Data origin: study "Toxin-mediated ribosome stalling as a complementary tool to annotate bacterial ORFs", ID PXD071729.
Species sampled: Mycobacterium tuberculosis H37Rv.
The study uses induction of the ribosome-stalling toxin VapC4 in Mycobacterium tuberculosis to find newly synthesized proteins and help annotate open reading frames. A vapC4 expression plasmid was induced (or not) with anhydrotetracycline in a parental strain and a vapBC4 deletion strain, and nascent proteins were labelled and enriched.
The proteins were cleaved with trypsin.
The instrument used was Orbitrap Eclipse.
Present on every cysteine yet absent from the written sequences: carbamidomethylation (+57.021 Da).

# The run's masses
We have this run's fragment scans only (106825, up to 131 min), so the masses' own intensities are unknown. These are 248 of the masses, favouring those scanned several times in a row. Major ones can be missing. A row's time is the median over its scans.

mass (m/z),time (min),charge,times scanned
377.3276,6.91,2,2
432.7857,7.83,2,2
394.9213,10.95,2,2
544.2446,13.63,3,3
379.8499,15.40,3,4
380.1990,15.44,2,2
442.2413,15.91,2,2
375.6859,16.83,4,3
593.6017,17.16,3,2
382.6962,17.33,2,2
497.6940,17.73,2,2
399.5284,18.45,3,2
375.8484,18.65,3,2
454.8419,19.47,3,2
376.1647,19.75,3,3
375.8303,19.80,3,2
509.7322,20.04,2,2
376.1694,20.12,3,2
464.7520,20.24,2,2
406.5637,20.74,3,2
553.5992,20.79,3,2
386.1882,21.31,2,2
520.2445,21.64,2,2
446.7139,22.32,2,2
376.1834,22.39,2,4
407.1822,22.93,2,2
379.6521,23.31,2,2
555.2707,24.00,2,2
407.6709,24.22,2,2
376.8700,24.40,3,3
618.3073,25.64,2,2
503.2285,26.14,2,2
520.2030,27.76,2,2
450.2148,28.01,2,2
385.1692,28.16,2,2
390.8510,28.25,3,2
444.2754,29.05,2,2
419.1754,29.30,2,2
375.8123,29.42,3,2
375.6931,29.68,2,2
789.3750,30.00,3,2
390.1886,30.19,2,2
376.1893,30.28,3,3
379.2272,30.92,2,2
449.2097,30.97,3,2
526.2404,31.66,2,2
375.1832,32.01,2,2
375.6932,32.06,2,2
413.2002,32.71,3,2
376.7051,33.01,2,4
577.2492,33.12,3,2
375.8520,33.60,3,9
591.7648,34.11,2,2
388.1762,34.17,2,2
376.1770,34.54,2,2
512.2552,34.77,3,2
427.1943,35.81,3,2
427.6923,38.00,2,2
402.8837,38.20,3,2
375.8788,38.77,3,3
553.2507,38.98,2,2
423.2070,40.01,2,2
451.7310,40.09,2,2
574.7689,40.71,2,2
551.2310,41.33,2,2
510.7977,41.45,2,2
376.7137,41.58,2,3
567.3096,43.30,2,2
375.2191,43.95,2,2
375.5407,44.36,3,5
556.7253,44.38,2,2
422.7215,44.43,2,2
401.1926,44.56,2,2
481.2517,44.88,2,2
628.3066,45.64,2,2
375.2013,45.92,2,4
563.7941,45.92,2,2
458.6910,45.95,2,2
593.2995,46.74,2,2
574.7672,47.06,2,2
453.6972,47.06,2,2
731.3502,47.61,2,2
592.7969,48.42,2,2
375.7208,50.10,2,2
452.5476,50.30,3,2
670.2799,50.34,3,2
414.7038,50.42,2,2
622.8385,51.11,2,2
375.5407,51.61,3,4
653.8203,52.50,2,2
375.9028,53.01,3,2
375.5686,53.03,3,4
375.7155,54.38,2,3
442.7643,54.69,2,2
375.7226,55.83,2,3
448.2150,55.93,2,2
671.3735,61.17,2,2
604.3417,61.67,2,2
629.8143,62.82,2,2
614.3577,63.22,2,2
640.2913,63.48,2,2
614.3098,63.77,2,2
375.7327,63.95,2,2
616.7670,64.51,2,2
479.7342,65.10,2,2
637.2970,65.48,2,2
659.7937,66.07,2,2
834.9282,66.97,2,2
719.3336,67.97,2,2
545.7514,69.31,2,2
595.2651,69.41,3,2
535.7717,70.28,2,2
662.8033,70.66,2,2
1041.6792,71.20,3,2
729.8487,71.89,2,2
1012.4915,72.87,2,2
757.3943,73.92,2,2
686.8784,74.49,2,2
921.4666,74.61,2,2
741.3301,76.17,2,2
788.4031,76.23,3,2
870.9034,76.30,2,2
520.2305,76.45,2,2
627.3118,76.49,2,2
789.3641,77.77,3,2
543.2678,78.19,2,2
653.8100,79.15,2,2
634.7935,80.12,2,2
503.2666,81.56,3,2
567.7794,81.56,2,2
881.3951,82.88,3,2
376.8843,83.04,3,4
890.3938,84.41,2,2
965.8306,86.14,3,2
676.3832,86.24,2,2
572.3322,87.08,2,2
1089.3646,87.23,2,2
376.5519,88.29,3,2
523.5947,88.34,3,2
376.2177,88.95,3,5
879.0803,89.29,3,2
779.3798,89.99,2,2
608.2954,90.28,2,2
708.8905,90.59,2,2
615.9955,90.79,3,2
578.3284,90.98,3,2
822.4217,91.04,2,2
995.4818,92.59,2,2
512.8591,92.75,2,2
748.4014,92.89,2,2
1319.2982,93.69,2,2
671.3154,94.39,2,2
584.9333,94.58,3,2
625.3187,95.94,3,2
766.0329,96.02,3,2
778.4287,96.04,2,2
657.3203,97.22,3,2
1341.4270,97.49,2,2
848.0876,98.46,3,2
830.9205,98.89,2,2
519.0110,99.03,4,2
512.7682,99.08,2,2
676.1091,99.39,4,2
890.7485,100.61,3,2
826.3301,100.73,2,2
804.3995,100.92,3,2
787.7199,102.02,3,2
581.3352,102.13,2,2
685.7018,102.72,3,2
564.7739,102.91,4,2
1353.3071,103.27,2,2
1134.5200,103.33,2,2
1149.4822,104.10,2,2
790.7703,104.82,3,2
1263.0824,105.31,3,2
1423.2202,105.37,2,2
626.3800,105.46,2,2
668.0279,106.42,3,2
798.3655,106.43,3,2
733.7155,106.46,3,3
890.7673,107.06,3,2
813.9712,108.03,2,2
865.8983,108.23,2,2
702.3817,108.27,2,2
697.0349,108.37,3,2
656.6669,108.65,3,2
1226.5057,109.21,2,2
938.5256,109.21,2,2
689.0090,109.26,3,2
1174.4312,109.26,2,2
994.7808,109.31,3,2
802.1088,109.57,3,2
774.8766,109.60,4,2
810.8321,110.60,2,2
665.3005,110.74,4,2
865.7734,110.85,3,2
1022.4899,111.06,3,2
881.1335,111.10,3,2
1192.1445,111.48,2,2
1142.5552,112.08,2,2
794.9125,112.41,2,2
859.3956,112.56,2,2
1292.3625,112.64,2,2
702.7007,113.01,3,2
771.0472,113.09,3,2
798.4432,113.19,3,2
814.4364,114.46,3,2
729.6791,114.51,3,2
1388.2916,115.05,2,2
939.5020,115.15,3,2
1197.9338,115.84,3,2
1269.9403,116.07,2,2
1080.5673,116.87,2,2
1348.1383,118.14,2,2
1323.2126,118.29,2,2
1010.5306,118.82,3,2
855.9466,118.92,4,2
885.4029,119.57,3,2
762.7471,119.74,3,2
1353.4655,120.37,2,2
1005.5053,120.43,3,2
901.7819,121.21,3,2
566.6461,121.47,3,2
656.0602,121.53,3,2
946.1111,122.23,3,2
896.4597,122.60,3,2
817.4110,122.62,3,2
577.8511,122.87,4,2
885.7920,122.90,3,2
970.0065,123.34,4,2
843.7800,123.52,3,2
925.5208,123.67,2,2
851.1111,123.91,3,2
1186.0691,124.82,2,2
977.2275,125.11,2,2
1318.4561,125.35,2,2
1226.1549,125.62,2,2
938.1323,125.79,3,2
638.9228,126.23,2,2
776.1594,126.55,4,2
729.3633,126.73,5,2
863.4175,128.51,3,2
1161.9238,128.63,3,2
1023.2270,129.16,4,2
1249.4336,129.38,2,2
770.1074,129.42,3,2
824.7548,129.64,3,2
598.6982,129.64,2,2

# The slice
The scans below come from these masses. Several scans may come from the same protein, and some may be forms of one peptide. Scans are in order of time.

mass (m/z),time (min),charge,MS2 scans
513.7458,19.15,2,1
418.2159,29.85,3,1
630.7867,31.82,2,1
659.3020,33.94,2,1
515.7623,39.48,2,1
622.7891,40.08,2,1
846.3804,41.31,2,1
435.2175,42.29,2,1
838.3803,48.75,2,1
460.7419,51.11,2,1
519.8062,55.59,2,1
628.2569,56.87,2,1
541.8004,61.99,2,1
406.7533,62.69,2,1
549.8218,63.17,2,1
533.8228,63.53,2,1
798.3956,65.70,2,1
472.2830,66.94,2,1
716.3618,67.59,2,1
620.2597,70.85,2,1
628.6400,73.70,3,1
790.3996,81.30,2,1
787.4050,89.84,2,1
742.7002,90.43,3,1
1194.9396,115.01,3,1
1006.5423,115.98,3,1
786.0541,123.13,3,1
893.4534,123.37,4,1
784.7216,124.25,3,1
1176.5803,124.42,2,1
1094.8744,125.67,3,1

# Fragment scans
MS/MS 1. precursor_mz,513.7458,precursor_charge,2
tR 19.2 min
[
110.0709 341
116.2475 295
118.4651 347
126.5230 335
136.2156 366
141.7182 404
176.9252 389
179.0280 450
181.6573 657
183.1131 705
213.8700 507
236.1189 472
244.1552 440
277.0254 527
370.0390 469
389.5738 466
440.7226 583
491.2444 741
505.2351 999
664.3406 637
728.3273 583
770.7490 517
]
Marked peaks: -
Proposed sequence: none found

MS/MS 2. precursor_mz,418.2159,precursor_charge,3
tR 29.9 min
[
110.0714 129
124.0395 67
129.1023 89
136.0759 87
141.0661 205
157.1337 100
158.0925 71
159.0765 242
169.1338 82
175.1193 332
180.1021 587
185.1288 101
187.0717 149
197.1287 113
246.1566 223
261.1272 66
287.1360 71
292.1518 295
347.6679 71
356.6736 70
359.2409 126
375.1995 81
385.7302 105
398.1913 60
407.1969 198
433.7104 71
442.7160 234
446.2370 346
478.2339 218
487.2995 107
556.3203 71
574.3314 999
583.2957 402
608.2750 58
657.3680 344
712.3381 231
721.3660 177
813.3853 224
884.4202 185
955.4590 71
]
Marked peaks: 129.1023 = y1-H2O+, 110.0714 = H immonium, 136.0759 = Y immonium
Proposed sequence: KYGTTAEHFAK
Est. probability: 0.60
Alternatives: something unlisted 0.40
From: propanoyl-CoA C-acyltransferase (ltp1, O33332), if the peptide is right
Another precursor seems to contribute: GELAATEHAEAR [z=3] - 175.1193 = y1+, 187.0717 = b2+, 246.1566 = y2+, 375.1995 = y3+, 446.2370 = y4+, 583.2957 = y5+, 712.3381 = y6+, 813.3853 = y7+, 884.4202 = y8+, 955.4590 = y9+

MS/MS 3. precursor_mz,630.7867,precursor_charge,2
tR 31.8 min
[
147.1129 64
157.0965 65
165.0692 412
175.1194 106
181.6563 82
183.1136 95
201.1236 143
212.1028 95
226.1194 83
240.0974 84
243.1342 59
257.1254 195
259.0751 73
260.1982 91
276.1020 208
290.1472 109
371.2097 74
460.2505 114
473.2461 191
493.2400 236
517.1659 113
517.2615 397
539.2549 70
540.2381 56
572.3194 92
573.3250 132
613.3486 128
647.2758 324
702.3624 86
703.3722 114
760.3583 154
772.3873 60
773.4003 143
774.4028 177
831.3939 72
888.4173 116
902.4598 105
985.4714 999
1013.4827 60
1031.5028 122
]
Marked peaks: 175.1194 = y1+, 290.1472 = y2+, 647.2758 = y7+, 760.3583 = y8+, 831.3939 = y9+, 888.4173 = y10+, 985.4714 = y11+, 493.2400 = y11++, 276.1020 = b2+, 212.1028 = b2-CH4SO+, 259.0751 = b2-NH3+, 226.1194 = internal PGA
Proposed sequence: M[Oxidation]QPGALGGGADDR
Est. probability: 0.99
From: propanoyl-CoA C-acyltransferase (ltp1, O33332)

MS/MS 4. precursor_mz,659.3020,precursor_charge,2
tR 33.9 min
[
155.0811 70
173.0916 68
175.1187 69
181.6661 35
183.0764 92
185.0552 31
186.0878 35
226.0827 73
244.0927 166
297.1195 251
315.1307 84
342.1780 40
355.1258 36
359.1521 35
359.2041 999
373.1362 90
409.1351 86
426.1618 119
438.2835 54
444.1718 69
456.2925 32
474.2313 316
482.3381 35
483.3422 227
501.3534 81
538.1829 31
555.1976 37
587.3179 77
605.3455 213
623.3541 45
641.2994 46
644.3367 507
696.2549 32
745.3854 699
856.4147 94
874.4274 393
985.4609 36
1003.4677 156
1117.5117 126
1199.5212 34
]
Marked peaks: 175.1187 = y1+, 359.2041 = y3+, 474.2313 = y4+, 587.3179 = y5+, 644.3367 = y6+, 745.3854 = y7+, 874.4274 = y8+, 1003.4677 = y9+, 1117.5117 = y10+, 315.1307 = b3+, 444.1718 = b4+, 342.1780 = y3-NH3+, 856.4147 = y8-H2O+, 985.4609 = y9-H2O+, 183.0764 = b2-H2O+, 297.1195 = b3-H2O+, 426.1618 = b4-H2O+, 173.0916 = a2+, 186.0878 = internal AN, 226.0827 = internal NE-H2O, 244.0927 = internal NE, 355.1258 = internal NEE-H2O, 373.1362 = internal NEE
Proposed sequence: EANEETGIDPSR
Est. probability: 0.99
From: Nudix hydrolase domain-containing protein (Rv3672c, I6XHX8)

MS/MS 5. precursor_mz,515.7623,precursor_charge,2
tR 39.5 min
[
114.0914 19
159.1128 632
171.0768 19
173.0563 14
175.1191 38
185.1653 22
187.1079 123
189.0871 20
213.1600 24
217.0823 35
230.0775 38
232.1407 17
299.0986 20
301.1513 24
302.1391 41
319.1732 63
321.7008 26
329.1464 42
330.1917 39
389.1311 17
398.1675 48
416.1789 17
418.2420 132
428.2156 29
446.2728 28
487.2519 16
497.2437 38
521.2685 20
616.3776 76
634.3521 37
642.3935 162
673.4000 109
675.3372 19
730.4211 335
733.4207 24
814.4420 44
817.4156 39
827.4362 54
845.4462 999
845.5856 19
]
Marked peaks: 175.1191 = y1+, 446.2728 = y4+, 642.3935 = y6+, 321.7008 = y6++, 814.4420 = y8+, 217.0823 = b2+, 389.1311 = b4+, 189.0871 = a2+
Proposed sequence: TDGDPVTAVR
Est. probability: 0.90
From: Oligopeptide transport ATP-binding protein OppD (oppD, P9WQJ5)
Another precursor seems to contribute: SVDGGVVVSGR [z=2] - 187.1079 = b2+, 232.1407 = y2+, 319.1732 = y3+, 416.1789 = b5+, 418.2420 = y4+, 616.3776 = y6+, 673.4000 = y7+, 730.4211 = y8+, 845.4462 = y9+

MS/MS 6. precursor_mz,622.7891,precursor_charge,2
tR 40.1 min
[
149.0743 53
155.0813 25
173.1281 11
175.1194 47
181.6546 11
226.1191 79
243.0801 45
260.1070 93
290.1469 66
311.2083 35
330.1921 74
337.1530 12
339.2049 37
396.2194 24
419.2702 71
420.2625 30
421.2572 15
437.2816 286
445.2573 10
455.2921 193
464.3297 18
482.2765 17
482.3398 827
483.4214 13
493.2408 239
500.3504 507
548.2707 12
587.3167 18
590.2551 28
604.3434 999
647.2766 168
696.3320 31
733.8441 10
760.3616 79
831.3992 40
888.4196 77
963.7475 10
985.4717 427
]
Against scan 3, this peptide measures about 16.00 Da lighter. Shared peaks include scan 3's y1+, y2+, y7+, y8+, y9+, y10+, y11+ and y11++. Moved by the same mass: scan 3's b2+ to 260.1070.
Marked peaks: 175.1194 = y1+, 290.1469 = y2+, 590.2551 = y6+, 647.2766 = y7+, 760.3616 = y8+, 831.3992 = y9+, 888.4196 = y10+, 985.4717 = y11+, 493.2408 = y11++, 260.1070 = b2+, 243.0801 = b2-NH3+, 226.1191 = internal PGA, 339.2049 = internal PGAL
Proposed sequence: MQPGALGGGADDR
Est. probability: 0.99
From: propanoyl-CoA C-acyltransferase (ltp1, O33332)

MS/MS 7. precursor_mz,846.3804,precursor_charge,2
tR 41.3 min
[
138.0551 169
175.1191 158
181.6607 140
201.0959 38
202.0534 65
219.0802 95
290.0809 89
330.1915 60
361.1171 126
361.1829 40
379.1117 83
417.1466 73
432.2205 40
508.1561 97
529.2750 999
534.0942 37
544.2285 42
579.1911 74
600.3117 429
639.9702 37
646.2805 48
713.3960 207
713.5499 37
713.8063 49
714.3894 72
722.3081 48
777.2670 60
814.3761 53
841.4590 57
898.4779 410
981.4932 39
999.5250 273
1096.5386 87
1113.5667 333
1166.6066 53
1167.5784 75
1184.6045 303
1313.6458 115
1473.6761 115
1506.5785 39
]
Marked peaks: 175.1191 = y1+, 361.1829 = y3+, 432.2205 = y4+, 529.2750 = y5+, 600.3117 = y6+, 713.3960 = y7+, 841.4590 = y8+, 898.4779 = y9+, 999.5250 = y10+, 1113.5667 = y11+, 1184.6045 = y12+, 1313.6458 = y13+, 1473.6761 = y14+, 219.0802 = b2+, 379.1117 = b3+, 508.1561 = b4+, 579.1911 = b5+, 1096.5386 = y11-NH3+, 1167.5784 = y12-NH3+, 814.3761 = precursor-CH4SO++, 290.0809 = internal CE, 361.1171 = internal CEA
Proposed sequence: AM[Oxidation]CEANTGQLAPAADR
Est. probability: 0.99
From: Prephenate dehydrogenase (tyrA, O69721)

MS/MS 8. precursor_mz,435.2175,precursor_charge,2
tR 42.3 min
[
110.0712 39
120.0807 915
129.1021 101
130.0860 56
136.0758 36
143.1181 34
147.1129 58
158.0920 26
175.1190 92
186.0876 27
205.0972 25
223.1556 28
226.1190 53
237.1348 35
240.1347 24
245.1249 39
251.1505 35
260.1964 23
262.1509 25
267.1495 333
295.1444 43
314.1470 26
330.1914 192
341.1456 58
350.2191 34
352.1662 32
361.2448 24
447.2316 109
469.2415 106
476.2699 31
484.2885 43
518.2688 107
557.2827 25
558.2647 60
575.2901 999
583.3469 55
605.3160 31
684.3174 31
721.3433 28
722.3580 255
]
Marked peaks: 175.1190 = y1+, 262.1509 = y2+, 447.2316 = y4+, 518.2688 = y5+, 575.2901 = y6+, 722.3580 = y7+, 295.1444 = b2+, 352.1662 = b3+, 158.0920 = y1-NH3+, 245.1249 = y2-NH3+, 557.2827 = y6-H2O+, 558.2647 = y6-NH3+, 267.1495 = a2+, 186.0876 = internal GQ, 205.0972 = internal FG, 314.1470 = internal GAGQ, 120.0807 = F immonium
Proposed sequence: FFGAGQSR
Est. probability: 0.99
From: Uncharacterized protein Rv0498 (Rv0498, P9WKU1)
Another precursor seems to contribute: KPGADLDEDTIK [z=3] - 147.1129 = y1+, 260.1964 = y2+, 361.2448 = y3+, 469.2415 = b5+, 476.2699 = y4+, 605.3160 = y5+

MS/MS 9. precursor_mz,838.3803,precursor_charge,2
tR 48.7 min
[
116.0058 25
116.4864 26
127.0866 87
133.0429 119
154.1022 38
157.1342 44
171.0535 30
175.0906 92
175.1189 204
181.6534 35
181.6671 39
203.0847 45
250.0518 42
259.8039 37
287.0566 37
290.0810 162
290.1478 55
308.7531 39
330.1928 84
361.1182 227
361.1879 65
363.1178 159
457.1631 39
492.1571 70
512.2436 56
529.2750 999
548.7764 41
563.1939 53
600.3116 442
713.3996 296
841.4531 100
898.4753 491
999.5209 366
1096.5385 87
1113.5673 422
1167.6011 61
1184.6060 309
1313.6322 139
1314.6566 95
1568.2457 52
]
Against scan 7, this peptide measures about 16.00 Da lighter. Recurring here: that scan's y6+, y7+, y8+, y9+, y10+, y11+, y12+ and y13+. Moved by the same mass: that scan's b2+ to 203.0847, b3+ to 363.1178, b4+ to 492.1571, b5+ to 563.1939.
Marked peaks: 175.1189 = y1+, 290.1478 = y2+, 361.1879 = y3+, 529.2750 = y5+, 600.3116 = y6+, 713.3996 = y7+, 841.4531 = y8+, 898.4753 = y9+, 999.5209 = y10+, 1113.5673 = y11+, 1184.6060 = y12+, 1313.6322 = y13+, 203.0847 = b2+, 363.1178 = b3+, 492.1571 = b4+, 563.1939 = b5+, 512.2436 = y5-NH3+, 1096.5385 = y11-NH3+, 548.7764 = y11-NH3++, 175.0906 = a2+, 290.0810 = internal CE, 361.1182 = internal CEA, 133.0429 = C(cam) immonium
Proposed sequence: AMCEANTGQLAPAADR
Est. probability: 0.99
From: Prephenate dehydrogenase (tyrA, O69721)

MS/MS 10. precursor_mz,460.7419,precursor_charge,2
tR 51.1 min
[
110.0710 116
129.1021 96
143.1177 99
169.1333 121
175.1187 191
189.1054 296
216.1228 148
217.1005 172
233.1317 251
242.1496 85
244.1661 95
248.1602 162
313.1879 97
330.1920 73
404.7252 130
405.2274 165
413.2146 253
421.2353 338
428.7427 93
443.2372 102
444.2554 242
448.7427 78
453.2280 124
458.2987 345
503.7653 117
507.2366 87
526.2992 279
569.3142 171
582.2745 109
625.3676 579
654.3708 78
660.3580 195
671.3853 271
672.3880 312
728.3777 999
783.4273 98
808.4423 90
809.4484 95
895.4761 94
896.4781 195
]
Marked peaks: 248.1602 = y2+, 458.2987 = y4+, 660.3580 = y6+, 129.1021 = y1-H2O+, 233.1317 = a2+, 428.7427 = precursor-CH4SO++
Proposed sequence: M[Oxidation]ISDPLTK
Est. probability: 0.90
From: propanoyl-CoA C-acyltransferase (ltp1, O33332)
Another precursor seems to contribute: AGILQSHGAVPTAR [z=3] - 175.1187 = y1+, 242.1496 = b3+, 444.2554 = y4+, 671.3853 = y7+, 808.4423 = y8+, 895.4761 = y9+

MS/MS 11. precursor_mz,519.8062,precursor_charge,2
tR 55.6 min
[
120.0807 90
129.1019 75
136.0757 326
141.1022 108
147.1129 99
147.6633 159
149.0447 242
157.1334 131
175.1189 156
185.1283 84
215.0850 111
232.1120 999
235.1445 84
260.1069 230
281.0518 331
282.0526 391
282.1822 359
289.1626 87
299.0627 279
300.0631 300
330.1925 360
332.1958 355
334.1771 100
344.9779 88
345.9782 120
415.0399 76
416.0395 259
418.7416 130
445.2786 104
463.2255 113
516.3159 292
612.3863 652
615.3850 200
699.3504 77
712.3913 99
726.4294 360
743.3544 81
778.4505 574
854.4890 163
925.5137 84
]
Marked peaks: 175.1189 = y1+, 289.1626 = y2+, 612.3863 = y5+, 726.4294 = y6+, 854.4890 = y7+, 925.5137 = y8+, 185.1283 = b2+, 157.1334 = a2+
Proposed sequence: LAQNPLINR
Est. probability: 0.99
From: Uncharacterized protein Rv0501 (Rv0501, P9WKT3)
Another precursor seems to contribute: CVYVAIGQK [z=2] - 147.1129 = y1+, 260.1069 = b2+, 332.1958 = y3+, 445.2786 = y4+, 516.3159 = y5+, 615.3850 = y6+, 778.4505 = y7+

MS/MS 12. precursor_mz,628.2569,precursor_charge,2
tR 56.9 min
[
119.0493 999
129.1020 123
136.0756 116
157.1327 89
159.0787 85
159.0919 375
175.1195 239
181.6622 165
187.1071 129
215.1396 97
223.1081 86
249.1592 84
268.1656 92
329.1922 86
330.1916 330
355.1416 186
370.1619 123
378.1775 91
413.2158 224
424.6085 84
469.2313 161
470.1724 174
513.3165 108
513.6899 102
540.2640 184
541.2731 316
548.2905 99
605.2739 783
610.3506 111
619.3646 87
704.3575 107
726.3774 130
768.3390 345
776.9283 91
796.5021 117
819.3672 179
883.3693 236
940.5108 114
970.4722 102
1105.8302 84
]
Marked peaks: 175.1195 = y1+, 605.2739 = y5+, 768.3390 = y6+, 883.3693 = y7+, 329.1922 = y3-CH4SO+, 541.2731 = y5-CH4SO+, 819.3672 = y7-CH4SO+, 355.1416 = b3-H2O+, 470.1724 = b4-H2O+, 159.0787 = a2+, 136.0756 = Y immonium, 159.0919 = W immonium
Proposed sequence: EGWDYPDM[Oxidation]AR
Est. probability: 0.90
From: propanoyl-CoA C-acyltransferase (ltp1, O33332)

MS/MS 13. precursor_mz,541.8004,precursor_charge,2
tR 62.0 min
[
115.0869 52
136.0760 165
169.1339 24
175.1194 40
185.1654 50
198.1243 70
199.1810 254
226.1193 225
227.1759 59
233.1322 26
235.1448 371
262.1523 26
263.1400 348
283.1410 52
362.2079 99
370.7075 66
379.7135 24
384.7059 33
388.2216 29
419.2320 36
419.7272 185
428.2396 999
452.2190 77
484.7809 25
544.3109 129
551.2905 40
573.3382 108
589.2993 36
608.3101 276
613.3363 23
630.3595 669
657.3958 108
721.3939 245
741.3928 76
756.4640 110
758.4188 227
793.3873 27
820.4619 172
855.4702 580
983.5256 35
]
Marked peaks: 452.2190 = y4+, 551.2905 = y5+, 608.3101 = y6+, 721.3939 = y7+, 820.4619 = y8+, 983.5256 = y9+, 263.1400 = b2+, 362.2079 = b3+, 388.2216 = y4-CH4SO+, 544.3109 = y6-CH4SO+, 657.3958 = y7-CH4SO+, 756.4640 = y8-CH4SO+, 235.1448 = a2+, 136.0760 = Y immonium
Proposed sequence: VYVIGVGM[Oxidation]TK
Est. probability: 0.99
From: propanoyl-CoA C-acyltransferase (ltp1, O33332)
Another precursor seems to contribute: LLPQGPTLSR [z=2] - 175.1194 = y1+, 227.1759 = b2+, 262.1523 = y2+, 573.3382 = y5+, 630.3595 = y6+, 758.4188 = y7+, 855.4702 = y8+

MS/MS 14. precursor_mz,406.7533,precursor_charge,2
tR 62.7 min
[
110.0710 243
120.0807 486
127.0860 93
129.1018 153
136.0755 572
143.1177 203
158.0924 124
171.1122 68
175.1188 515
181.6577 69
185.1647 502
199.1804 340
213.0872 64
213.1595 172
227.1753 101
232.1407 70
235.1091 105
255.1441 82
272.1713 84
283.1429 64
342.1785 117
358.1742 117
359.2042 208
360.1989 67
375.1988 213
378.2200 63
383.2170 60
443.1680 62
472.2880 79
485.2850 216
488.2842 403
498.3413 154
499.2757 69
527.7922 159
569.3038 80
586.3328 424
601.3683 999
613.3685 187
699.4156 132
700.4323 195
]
Marked peaks: 175.1188 = y1+, 359.2042 = y3+, 472.2880 = y4+, 586.3328 = y5+, 699.4156 = y6+, 227.1753 = b2+, 158.0924 = y1-NH3+, 342.1785 = y3-NH3+, 569.3038 = y5-NH3+, 199.1804 = a2+
Proposed sequence: LLNLPSR
Est. probability: 0.98
From: Alpha-(1->6)-mannopyranosyltransferase Rv1459c (Rv1459c, O53150)
Another precursor seems to contribute: LVIIAER [z=2] - 213.1595 = b2+, 375.1988 = y3+, 488.2842 = y4+, 601.3683 = y5+, 700.4323 = y6+

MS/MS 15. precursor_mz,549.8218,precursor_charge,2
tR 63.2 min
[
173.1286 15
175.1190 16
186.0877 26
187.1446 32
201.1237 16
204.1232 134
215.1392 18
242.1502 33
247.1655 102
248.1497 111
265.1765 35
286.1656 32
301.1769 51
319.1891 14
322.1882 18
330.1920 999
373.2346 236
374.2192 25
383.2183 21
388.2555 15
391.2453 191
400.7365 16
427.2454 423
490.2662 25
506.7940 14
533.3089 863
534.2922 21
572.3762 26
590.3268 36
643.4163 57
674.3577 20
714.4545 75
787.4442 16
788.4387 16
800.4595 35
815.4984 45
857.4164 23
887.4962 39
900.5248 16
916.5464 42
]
Marked peaks: -
Proposed sequence: none found

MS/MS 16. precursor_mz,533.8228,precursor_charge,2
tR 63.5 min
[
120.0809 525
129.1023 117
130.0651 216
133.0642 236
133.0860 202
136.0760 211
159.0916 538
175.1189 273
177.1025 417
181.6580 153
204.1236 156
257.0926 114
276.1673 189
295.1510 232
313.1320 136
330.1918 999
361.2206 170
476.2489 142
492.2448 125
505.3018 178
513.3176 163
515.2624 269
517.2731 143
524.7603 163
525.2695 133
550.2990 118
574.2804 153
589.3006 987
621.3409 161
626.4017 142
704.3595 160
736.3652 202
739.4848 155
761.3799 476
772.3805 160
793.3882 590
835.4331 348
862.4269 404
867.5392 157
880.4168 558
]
Marked peaks: 175.1189 = y1+, 513.3176 = y5+, 626.4017 = y6+, 739.4848 = y7+, 867.5392 = y8+
Proposed sequence: AQQLILGAPR
Est. probability: 0.90
From: Probable transcriptional regulatory protein (Probably GntR-family) (Rv3060c, P95098)
Another precursor seems to contribute: WSGFPSETR [z=2] - 276.1673 = y2+, 492.2448 = y4+, 736.3652 = y6+, 793.3882 = y7+, 880.4168 = y8+

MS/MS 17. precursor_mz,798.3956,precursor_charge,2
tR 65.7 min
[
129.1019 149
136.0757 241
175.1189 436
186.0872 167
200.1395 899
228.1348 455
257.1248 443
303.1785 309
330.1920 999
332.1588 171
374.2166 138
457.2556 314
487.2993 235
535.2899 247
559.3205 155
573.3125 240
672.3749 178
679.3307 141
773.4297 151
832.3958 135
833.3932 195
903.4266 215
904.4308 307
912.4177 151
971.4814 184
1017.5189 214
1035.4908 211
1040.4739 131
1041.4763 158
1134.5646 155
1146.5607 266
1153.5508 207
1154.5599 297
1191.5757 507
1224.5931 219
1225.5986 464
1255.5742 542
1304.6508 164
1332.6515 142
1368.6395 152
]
Marked peaks: 175.1189 = y1+, 303.1785 = y2+, 374.2166 = y3+, 573.3125 = y5+, 672.3749 = y6+, 773.4297 = y7+, 1035.4908 = y9+, 1255.5742 = y11+, 228.1348 = b2+, 903.4266 = y8-NH3+, 1191.5757 = y11-CH4SO+, 200.1395 = a2+, 136.0757 = Y immonium
Proposed sequence: NIIGYDM[Oxidation]TVQAAQR
Est. probability: 0.99
From: propanoyl-CoA C-acyltransferase (ltp1, O33332)

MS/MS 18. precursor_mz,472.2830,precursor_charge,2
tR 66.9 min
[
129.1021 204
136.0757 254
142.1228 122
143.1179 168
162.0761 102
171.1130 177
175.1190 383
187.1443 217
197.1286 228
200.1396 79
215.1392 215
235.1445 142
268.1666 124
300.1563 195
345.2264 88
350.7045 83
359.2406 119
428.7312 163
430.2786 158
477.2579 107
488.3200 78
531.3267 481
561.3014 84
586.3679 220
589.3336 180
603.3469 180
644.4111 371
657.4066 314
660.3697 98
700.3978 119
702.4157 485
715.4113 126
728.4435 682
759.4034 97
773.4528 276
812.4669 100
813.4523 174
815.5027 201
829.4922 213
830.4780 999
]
Marked peaks: 175.1190 = y1+, 359.2406 = y3+, 430.2786 = y4+, 531.3267 = y5+, 644.4111 = y6+, 773.4528 = y7+, 830.4780 = y8+, 171.1130 = b2+, 300.1563 = b3+, 812.4669 = y8-H2O+, 813.4523 = y8-NH3+, 143.1179 = a2+, 187.1443 = internal LT-CO, 197.1286 = internal LT-H2O, 215.1392 = internal LT
Proposed sequence: IGELTAALR
Est. probability: 0.99
From: 1D-myo-inositol 2-acetamido-2-deoxy-alpha-D-glucopyranoside deacetylase (mshB, P9WJN3)

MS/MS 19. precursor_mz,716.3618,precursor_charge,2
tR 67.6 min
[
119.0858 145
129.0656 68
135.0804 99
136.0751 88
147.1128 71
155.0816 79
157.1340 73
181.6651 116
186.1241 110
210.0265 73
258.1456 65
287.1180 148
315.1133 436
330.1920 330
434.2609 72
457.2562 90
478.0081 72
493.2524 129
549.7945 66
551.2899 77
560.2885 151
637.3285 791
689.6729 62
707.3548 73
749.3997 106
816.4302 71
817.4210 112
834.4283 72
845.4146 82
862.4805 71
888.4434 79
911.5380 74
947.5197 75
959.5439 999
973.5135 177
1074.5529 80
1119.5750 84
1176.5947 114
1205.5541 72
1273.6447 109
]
Marked peaks: 147.1128 = y1+, 434.2609 = y4+, 749.3997 = y7+, 862.4805 = y8+, 959.5439 = y9+, 1119.5750 = y10+, 560.2885 = y10++, 1176.5947 = y11+, 1273.6447 = y12+, 637.3285 = y12++, 551.2899 = y10-H2O++, 707.3548 = precursor-H2O++, 155.0816 = internal PG, 315.1133 = internal PGC
Proposed sequence: SAPGCPLTDVTSVK
Est. probability: 0.99
From: Prephenate dehydrogenase (tyrA, O69721)

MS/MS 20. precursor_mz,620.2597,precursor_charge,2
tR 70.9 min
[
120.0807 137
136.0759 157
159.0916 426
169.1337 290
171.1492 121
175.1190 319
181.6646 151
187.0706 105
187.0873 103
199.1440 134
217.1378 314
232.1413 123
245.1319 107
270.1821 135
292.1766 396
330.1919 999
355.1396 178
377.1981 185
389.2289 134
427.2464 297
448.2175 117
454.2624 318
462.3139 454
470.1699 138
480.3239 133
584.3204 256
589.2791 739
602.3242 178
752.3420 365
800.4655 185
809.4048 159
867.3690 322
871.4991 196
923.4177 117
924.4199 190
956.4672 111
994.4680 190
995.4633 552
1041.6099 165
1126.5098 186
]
Relative to scan 12, the neutral mass is about 15.99 Da lighter. Recurring here: that scan's y1+. Moved by the same mass: that scan's y5+ to 589.2791, y6+ to 752.3420, y7+ to 867.3690.
Marked peaks: 175.1190 = y1+, 377.1981 = y3+, 589.2791 = y5+, 752.3420 = y6+, 867.3690 = y7+, 187.0706 = b2+, 355.1396 = b3-H2O+, 470.1699 = b4-H2O+, 136.0759 = Y immonium, 159.0916 = W immonium
Proposed sequence: EGWDYPDMAR
Est. probability: 0.99
From: propanoyl-CoA C-acyltransferase (ltp1, O33332)

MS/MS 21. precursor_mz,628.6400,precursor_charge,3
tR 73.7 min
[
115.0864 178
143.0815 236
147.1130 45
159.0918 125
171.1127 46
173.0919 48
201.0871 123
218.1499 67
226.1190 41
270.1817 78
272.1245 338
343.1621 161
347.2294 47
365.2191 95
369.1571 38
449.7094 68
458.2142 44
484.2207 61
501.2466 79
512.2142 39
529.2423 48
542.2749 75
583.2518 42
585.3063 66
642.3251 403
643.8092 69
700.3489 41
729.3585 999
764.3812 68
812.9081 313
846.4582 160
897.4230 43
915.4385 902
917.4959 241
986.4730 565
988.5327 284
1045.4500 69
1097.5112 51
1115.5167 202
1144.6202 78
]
Marked peaks: 643.8092 = y13++, 700.3489 = y14++, 764.3812 = y16++, 812.9081 = y17++, 542.2749 = y17+++
Proposed sequence: MQPGALGGGADDRESPLGR
Est. probability: 0.60
Alternatives: something unlisted 0.40
From: propanoyl-CoA C-acyltransferase (ltp1, O33332), if the peptide is right
Another precursor seems to contribute: AAEAWSGGYFAK [z=2] - 143.0815 = b2+, 147.1130 = y1+, 218.1499 = y2+, 272.1245 = b3+, 343.1621 = b4+, 365.2191 = y3+, 529.2423 = b5+, 585.3063 = y5+, 642.3251 = y6+, 729.3585 = y7+, 915.4385 = y8+, 986.4730 = y9+, 1115.5167 = y10+

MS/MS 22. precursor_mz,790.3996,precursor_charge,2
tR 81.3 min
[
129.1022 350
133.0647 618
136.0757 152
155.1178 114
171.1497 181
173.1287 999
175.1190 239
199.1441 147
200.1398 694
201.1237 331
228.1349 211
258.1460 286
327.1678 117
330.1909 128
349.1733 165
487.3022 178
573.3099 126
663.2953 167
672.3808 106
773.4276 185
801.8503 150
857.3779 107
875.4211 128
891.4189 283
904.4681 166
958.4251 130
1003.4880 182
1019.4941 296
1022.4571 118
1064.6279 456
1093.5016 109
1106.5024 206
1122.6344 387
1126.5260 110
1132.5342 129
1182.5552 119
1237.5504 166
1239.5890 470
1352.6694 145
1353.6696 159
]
Relative to scan 17, the neutral mass is about 15.99 Da lighter. Recurring here: scan 17's b2+, y1+, y5+, y6+ and y7+. Moved by the same mass: scan 17's y9+ to 1019.4941, y11+ to 1239.5890.
Marked peaks: 175.1190 = y1+, 573.3099 = y5+, 672.3808 = y6+, 773.4276 = y7+, 904.4681 = y8+, 1019.4941 = y9+, 1182.5552 = y10+, 1239.5890 = y11+, 1352.6694 = y12+, 228.1349 = b2+, 200.1398 = a2+, 136.0757 = Y immonium, 1353.6696 = y12+ isotope
Proposed sequence: NIIGYDMTVQAAQR
Est. probability: 0.99
From: propanoyl-CoA C-acyltransferase (ltp1, O33332)
Another precursor seems to contribute: TVGVVANQPMHMSGAIDNEASDK [z=3] - 201.1237 = b2+, 258.1460 = b3+, 349.1733 = y3+, 663.2953 = y6+, 1106.5024 = y11+

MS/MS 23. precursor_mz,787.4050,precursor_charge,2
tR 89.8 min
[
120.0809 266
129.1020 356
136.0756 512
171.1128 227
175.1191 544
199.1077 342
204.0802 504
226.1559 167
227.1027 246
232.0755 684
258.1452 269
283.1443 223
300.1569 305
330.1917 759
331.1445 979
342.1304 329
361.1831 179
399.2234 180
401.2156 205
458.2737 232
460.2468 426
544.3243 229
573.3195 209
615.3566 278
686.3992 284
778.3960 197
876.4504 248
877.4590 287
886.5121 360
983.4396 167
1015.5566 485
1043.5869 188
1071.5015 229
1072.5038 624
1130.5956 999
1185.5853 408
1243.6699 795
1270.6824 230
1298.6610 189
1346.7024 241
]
Marked peaks: 175.1191 = y1+, 544.3243 = y5+, 615.3566 = y6+, 686.3992 = y7+, 886.5121 = y9+, 1015.5566 = y10+, 1130.5956 = y11+, 1243.6699 = y12+, 232.0755 = b2+, 331.1445 = b3+, 204.0802 = a2+, 778.3960 = precursor-H2O++, 171.1128 = internal AV, 399.2234 = internal AVLD
Proposed sequence: CAVLDEVTAAGLQAR
Est. probability: 0.99
From: Prephenate dehydrogenase (tyrA, O69721)

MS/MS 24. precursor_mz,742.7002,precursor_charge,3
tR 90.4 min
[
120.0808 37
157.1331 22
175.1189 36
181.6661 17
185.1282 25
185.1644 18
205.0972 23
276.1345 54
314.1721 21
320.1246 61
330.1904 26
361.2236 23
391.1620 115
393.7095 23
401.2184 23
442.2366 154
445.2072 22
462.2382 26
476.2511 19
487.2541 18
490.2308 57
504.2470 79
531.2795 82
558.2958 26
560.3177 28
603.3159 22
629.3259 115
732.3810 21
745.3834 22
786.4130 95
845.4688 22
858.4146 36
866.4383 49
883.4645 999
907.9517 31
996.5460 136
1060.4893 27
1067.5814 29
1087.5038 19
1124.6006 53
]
Marked peaks: 175.1189 = y1+, 745.3834 = y7+, 1060.4893 = y10+, 442.2366 = y4-H2O+, 858.4146 = y16-H2O++, 603.3159 = b12-H2O++
Proposed sequence: GAQVHVVTCTLGEEGEVIGDR
Est. probability: 0.60
Alternatives: something unlisted 0.40
From: 1D-myo-inositol 2-acetamido-2-deoxy-alpha-D-glucopyranoside deacetylase (mshB, P9WJN3), if the peptide is right
Another precursor seems to contribute: VDFGALPPEINSAR [z=2] - 490.2308 = b5+, 560.3177 = y5+, 786.4130 = y7+, 883.4645 = y8+, 996.5460 = y9+, 1067.5814 = y10+, 1124.6006 = y11+

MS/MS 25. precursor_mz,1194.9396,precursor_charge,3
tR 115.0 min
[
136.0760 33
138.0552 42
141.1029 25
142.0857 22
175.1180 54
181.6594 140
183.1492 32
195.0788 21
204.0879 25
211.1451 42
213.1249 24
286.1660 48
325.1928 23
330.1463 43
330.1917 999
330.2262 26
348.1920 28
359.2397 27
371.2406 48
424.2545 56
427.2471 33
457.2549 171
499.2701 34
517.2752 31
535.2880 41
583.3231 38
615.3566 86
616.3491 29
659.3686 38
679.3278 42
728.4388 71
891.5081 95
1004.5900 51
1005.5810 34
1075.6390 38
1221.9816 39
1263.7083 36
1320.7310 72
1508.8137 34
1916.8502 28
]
Marked peaks: 175.1180 = y1+, 359.2397 = y3+, 615.3566 = y6+, 728.4388 = y7+, 891.5081 = y8+, 1004.5900 = y9+, 1075.6390 = y10+, 1263.7083 = y12+, 1320.7310 = y13+, 1508.8137 = y15+, 348.1920 = b3+, 424.2545 = internal PIVN, 136.0760 = Y immonium
Proposed sequence: ALYELGMTGIPIVNVNN[Deamidated]NCSTGSTALYLGAQAIR
Est. probability: 0.20
Alternatives: ALYELGMTGIPIVN[Deamidated]VNNNCSTGSTALYLGAQAIR 0.20; ALYELGMTGIPIVNVN[Deamidated]NNCSTGSTALYLGAQAIR 0.20; ALYELGMTGIPIVNVNNNCSTGSTALYLGAQAIR with an M+1 precursor 0.15; something unlisted 0.25
From: propanoyl-CoA C-acyltransferase (ltp1, O33332), if the peptide is right

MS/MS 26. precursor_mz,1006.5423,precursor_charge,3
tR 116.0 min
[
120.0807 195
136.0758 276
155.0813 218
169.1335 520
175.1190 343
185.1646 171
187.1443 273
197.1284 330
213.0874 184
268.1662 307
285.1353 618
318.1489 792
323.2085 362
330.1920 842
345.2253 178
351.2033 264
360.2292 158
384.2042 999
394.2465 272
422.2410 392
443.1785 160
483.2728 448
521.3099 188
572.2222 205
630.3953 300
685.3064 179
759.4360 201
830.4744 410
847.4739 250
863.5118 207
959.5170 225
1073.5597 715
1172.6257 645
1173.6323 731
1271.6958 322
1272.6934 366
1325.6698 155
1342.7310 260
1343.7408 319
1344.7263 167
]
Marked peaks: 175.1190 = y1+, 345.2253 = y3+, 630.3953 = y6+, 759.4360 = y7+, 830.4744 = y8+, 959.5170 = y9+, 1073.5597 = y10+, 1172.6257 = y11+, 1271.6958 = y12+, 1342.7310 = y13+, 285.1353 = b2+, 384.2042 = b3+, 483.2728 = b4+, 863.5118 = b8+, 155.0813 = internal PG, 169.1335 = internal VP-CO, 197.1284 = internal VP, 213.0874 = internal PD, 268.1662 = internal PVA, 351.2033 = internal PGPV, 422.2410 = internal PGPVA, 521.3099 = internal PGPVAV, 120.0807 = F immonium, 136.0758 = Y immonium, 1173.6323 = y11+ isotope, 1272.6934 = y12+ isotope, 1343.7408 = y13+ isotope
Proposed sequence: FHVVPVLAYSPDPGPVAVVNEAETAIVAR
Est. probability: 0.99
From: Nudix hydrolase domain-containing protein (Rv3672c, I6XHX8)

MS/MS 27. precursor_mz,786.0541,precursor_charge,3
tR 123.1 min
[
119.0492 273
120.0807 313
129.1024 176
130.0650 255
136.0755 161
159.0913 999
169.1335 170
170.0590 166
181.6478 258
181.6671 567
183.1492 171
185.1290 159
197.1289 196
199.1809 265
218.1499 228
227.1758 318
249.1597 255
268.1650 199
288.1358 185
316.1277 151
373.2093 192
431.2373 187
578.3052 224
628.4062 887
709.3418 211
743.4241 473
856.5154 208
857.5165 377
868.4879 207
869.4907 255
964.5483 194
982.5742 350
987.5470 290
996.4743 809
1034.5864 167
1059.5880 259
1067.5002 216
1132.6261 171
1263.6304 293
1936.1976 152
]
Marked peaks: 431.2373 = y5+, 578.3052 = y6+, 709.3418 = y7+, 996.4743 = y9+, 1067.5002 = y10+, 1263.6304 = y12+, 185.1290 = b2+, 268.1650 = internal PVA, 120.0807 = F immonium, 159.0913 = W immonium
Proposed sequence: ALAEIDEFGFPVAPW[Trp->Kynurenin]MFGAAGR
Est. probability: 0.40
Alternatives: something unlisted 0.60
From: propanoyl-CoA C-acyltransferase (ltp1, O33332), if the peptide is right

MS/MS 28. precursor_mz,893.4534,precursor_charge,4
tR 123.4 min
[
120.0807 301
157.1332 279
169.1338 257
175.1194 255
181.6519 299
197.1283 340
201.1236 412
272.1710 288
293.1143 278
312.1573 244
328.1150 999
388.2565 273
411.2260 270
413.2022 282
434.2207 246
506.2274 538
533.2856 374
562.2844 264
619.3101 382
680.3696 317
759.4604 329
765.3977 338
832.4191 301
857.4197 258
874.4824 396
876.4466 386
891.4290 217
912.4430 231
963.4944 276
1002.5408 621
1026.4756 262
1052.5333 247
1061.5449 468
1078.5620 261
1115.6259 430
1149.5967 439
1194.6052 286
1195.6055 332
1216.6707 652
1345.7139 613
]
Marked peaks: 175.1194 = y1+, 272.1710 = y2+, 765.3977 = y6+, 1078.5620 = y9+, 1149.5967 = y10+, 963.4944 = y17++, 1061.5449 = y19++, 832.4191 = b8+, 1052.5333 = y19-H2O++, 912.4430 = b9-NH3+, 157.1332 = a2+, 120.0807 = F immonium
Proposed sequence: AIGTVFQDPM[Oxidation]SALTPVYTVGDQIAEAIEVHQPR with an M+1 precursor
Est. probability: 0.90
From: Oligopeptide transport ATP-binding protein OppD (oppD, P9WQJ5)

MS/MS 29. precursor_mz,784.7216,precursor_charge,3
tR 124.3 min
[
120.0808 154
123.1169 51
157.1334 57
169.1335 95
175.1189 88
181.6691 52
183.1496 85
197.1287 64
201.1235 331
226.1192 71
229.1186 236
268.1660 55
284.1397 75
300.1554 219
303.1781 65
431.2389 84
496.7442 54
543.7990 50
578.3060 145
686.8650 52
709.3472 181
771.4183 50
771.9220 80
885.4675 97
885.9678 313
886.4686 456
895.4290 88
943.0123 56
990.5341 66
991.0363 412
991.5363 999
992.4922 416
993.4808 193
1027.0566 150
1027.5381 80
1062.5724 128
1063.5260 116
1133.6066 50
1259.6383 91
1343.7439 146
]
Marked peaks: 175.1189 = y1+, 303.1781 = y3+, 431.2389 = y5+, 578.3060 = y6+, 709.3472 = y7+, 895.4290 = y8+, 992.4922 = y9+, 496.7442 = y9++, 1063.5260 = y10+, 1259.6383 = y12+, 157.1334 = a2+, 268.1660 = internal PVA, 120.0808 = F immonium
Proposed sequence: ALAEIDEFGFPVAPWMFGAAGR
Est. probability: 0.90
From: propanoyl-CoA C-acyltransferase (ltp1, O33332)

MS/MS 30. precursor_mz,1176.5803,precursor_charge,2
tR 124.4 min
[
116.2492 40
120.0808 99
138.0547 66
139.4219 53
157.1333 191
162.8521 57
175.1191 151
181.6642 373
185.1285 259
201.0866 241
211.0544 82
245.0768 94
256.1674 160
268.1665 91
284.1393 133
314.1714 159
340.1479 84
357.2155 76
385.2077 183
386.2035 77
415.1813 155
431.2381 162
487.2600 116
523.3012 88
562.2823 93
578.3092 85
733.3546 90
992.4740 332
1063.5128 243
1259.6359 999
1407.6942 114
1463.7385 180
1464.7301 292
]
The same neutral mass as scan 29, at another charge and at about the same time. Shared peaks include scan 29's y1+, y5+, y6+, y9+, y10+ and y12+.
Marked peaks: 175.1191 = y1+, 431.2381 = y5+, 578.3092 = y6+, 992.4740 = y9+, 1063.5128 = y10+, 1259.6359 = y12+, 1463.7385 = y14+, 185.1285 = b2+, 256.1674 = b3+, 385.2077 = b4+, 157.1333 = a2+, 357.2155 = a4+, 201.0866 = internal AE, 245.0768 = internal DE, 268.1665 = internal PVA, 284.1393 = internal PW, 314.1714 = internal LAE, 415.1813 = internal PWM, 120.0808 = F immonium, 1464.7301 = y14+ isotope
Proposed sequence: ALAEIDEFGFPVAPWMFGAAGR
Est. probability: 0.90
From: propanoyl-CoA C-acyltransferase (ltp1, O33332)

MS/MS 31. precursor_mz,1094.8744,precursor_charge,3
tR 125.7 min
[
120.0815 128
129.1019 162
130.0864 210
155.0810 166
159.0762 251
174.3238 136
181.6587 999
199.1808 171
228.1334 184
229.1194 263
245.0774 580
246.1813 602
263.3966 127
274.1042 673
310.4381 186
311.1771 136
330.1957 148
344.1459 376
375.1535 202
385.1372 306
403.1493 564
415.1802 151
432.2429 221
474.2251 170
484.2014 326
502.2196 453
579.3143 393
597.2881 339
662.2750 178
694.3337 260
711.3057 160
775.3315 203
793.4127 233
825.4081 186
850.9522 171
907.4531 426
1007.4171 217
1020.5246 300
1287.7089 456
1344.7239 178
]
Marked peaks: -
Proposed sequence: no confident match

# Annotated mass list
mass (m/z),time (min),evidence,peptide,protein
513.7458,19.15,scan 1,not assigned,-
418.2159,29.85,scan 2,KYGTTAEHFAK (uncertain),"ltp1, if the peptide is right"
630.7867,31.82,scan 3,M[Oxidation]QPGALGGGADDR,ltp1
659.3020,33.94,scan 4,EANEETGIDPSR,Nudix hydrolase domain-containing protein (I6XHX8)
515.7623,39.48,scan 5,TDGDPVTAVR,oppD
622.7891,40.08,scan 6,MQPGALGGGADDR,ltp1
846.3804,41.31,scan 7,AM[Oxidation]CEANTGQLAPAADR,tyrA
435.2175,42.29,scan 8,FFGAGQSR,Rv0498
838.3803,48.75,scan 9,AMCEANTGQLAPAADR,tyrA
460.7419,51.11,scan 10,M[Oxidation]ISDPLTK,ltp1
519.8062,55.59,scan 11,LAQNPLINR,Rv0501
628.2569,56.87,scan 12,EGWDYPDM[Oxidation]AR,ltp1
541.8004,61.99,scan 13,VYVIGVGM[Oxidation]TK,ltp1
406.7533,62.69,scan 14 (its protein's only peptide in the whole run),LLNLPSR,Rv1459c (rests on one peptide)
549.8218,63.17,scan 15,not assigned,-
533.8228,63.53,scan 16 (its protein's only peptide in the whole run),AQQLILGAPR,Probable transcriptional regulatory protein (Probably GntR-family) (P95098) (rests on one peptide)
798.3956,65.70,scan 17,NIIGYDM[Oxidation]TVQAAQR,ltp1
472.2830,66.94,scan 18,IGELTAALR,mshB
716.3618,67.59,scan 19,SAPGCPLTDVTSVK,tyrA
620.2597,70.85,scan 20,EGWDYPDMAR,ltp1
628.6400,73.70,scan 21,MQPGALGGGADDRESPLGR (uncertain),"ltp1, if the peptide is right"
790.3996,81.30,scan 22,NIIGYDMTVQAAQR,ltp1
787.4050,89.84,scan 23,CAVLDEVTAAGLQAR,tyrA
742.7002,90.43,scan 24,GAQVHVVTCTLGEEGEVIGDR (uncertain),"mshB, if the peptide is right"
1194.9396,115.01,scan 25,ALYELGMTGIPIVNVNN[Deamidated]NCSTGSTALYLGAQAIR (only a guess),"ltp1, if the peptide is right"
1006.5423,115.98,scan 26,FHVVPVLAYSPDPGPVAVVNEAETAIVAR,Nudix hydrolase domain-containing protein (I6XHX8)
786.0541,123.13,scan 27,ALAEIDEFGFPVAPW[Trp->Kynurenin]MFGAAGR (only a guess),"ltp1, if the peptide is right"
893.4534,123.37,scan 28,AIGTVFQDPM[Oxidation]SALTPVYTVGDQIAEAIEVHQPR with an M+1 precursor,oppD
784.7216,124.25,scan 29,ALAEIDEFGFPVAPWMFGAAGR,ltp1
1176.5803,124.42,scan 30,ALAEIDEFGFPVAPWMFGAAGR,ltp1
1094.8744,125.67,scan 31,not assigned,-

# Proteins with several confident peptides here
- Scans 3, 6, 10, 12, 13, 17, 20, 22, 29 and 30: 6 peptides of propanoyl-CoA C-acyltransferase (ltp1, O33332). These scans cover residues 10-19, 27-36, 119-131, 141-162, 208-215 and 267-280 of its 401 residues. Scans 2, 21, 25 and 27 may belong here too.
- Scans 4 and 26: 2 peptides of Nudix hydrolase domain-containing protein (Rv3672c, I6XHX8). These scans cover residues 138-149 and 166-194 of its 273 residues.
- Scans 5 and 28: 2 peptides of Oligopeptide transport ATP-binding protein OppD (oppD, P9WQJ5). These scans cover residues 16-25 and 90-122 of its 612 residues.
- Scans 7, 9, 19 and 23: 3 peptides of Prephenate dehydrogenase (tyrA, O69721). These scans cover residues 90-118 and 233-248 of its 323 residues.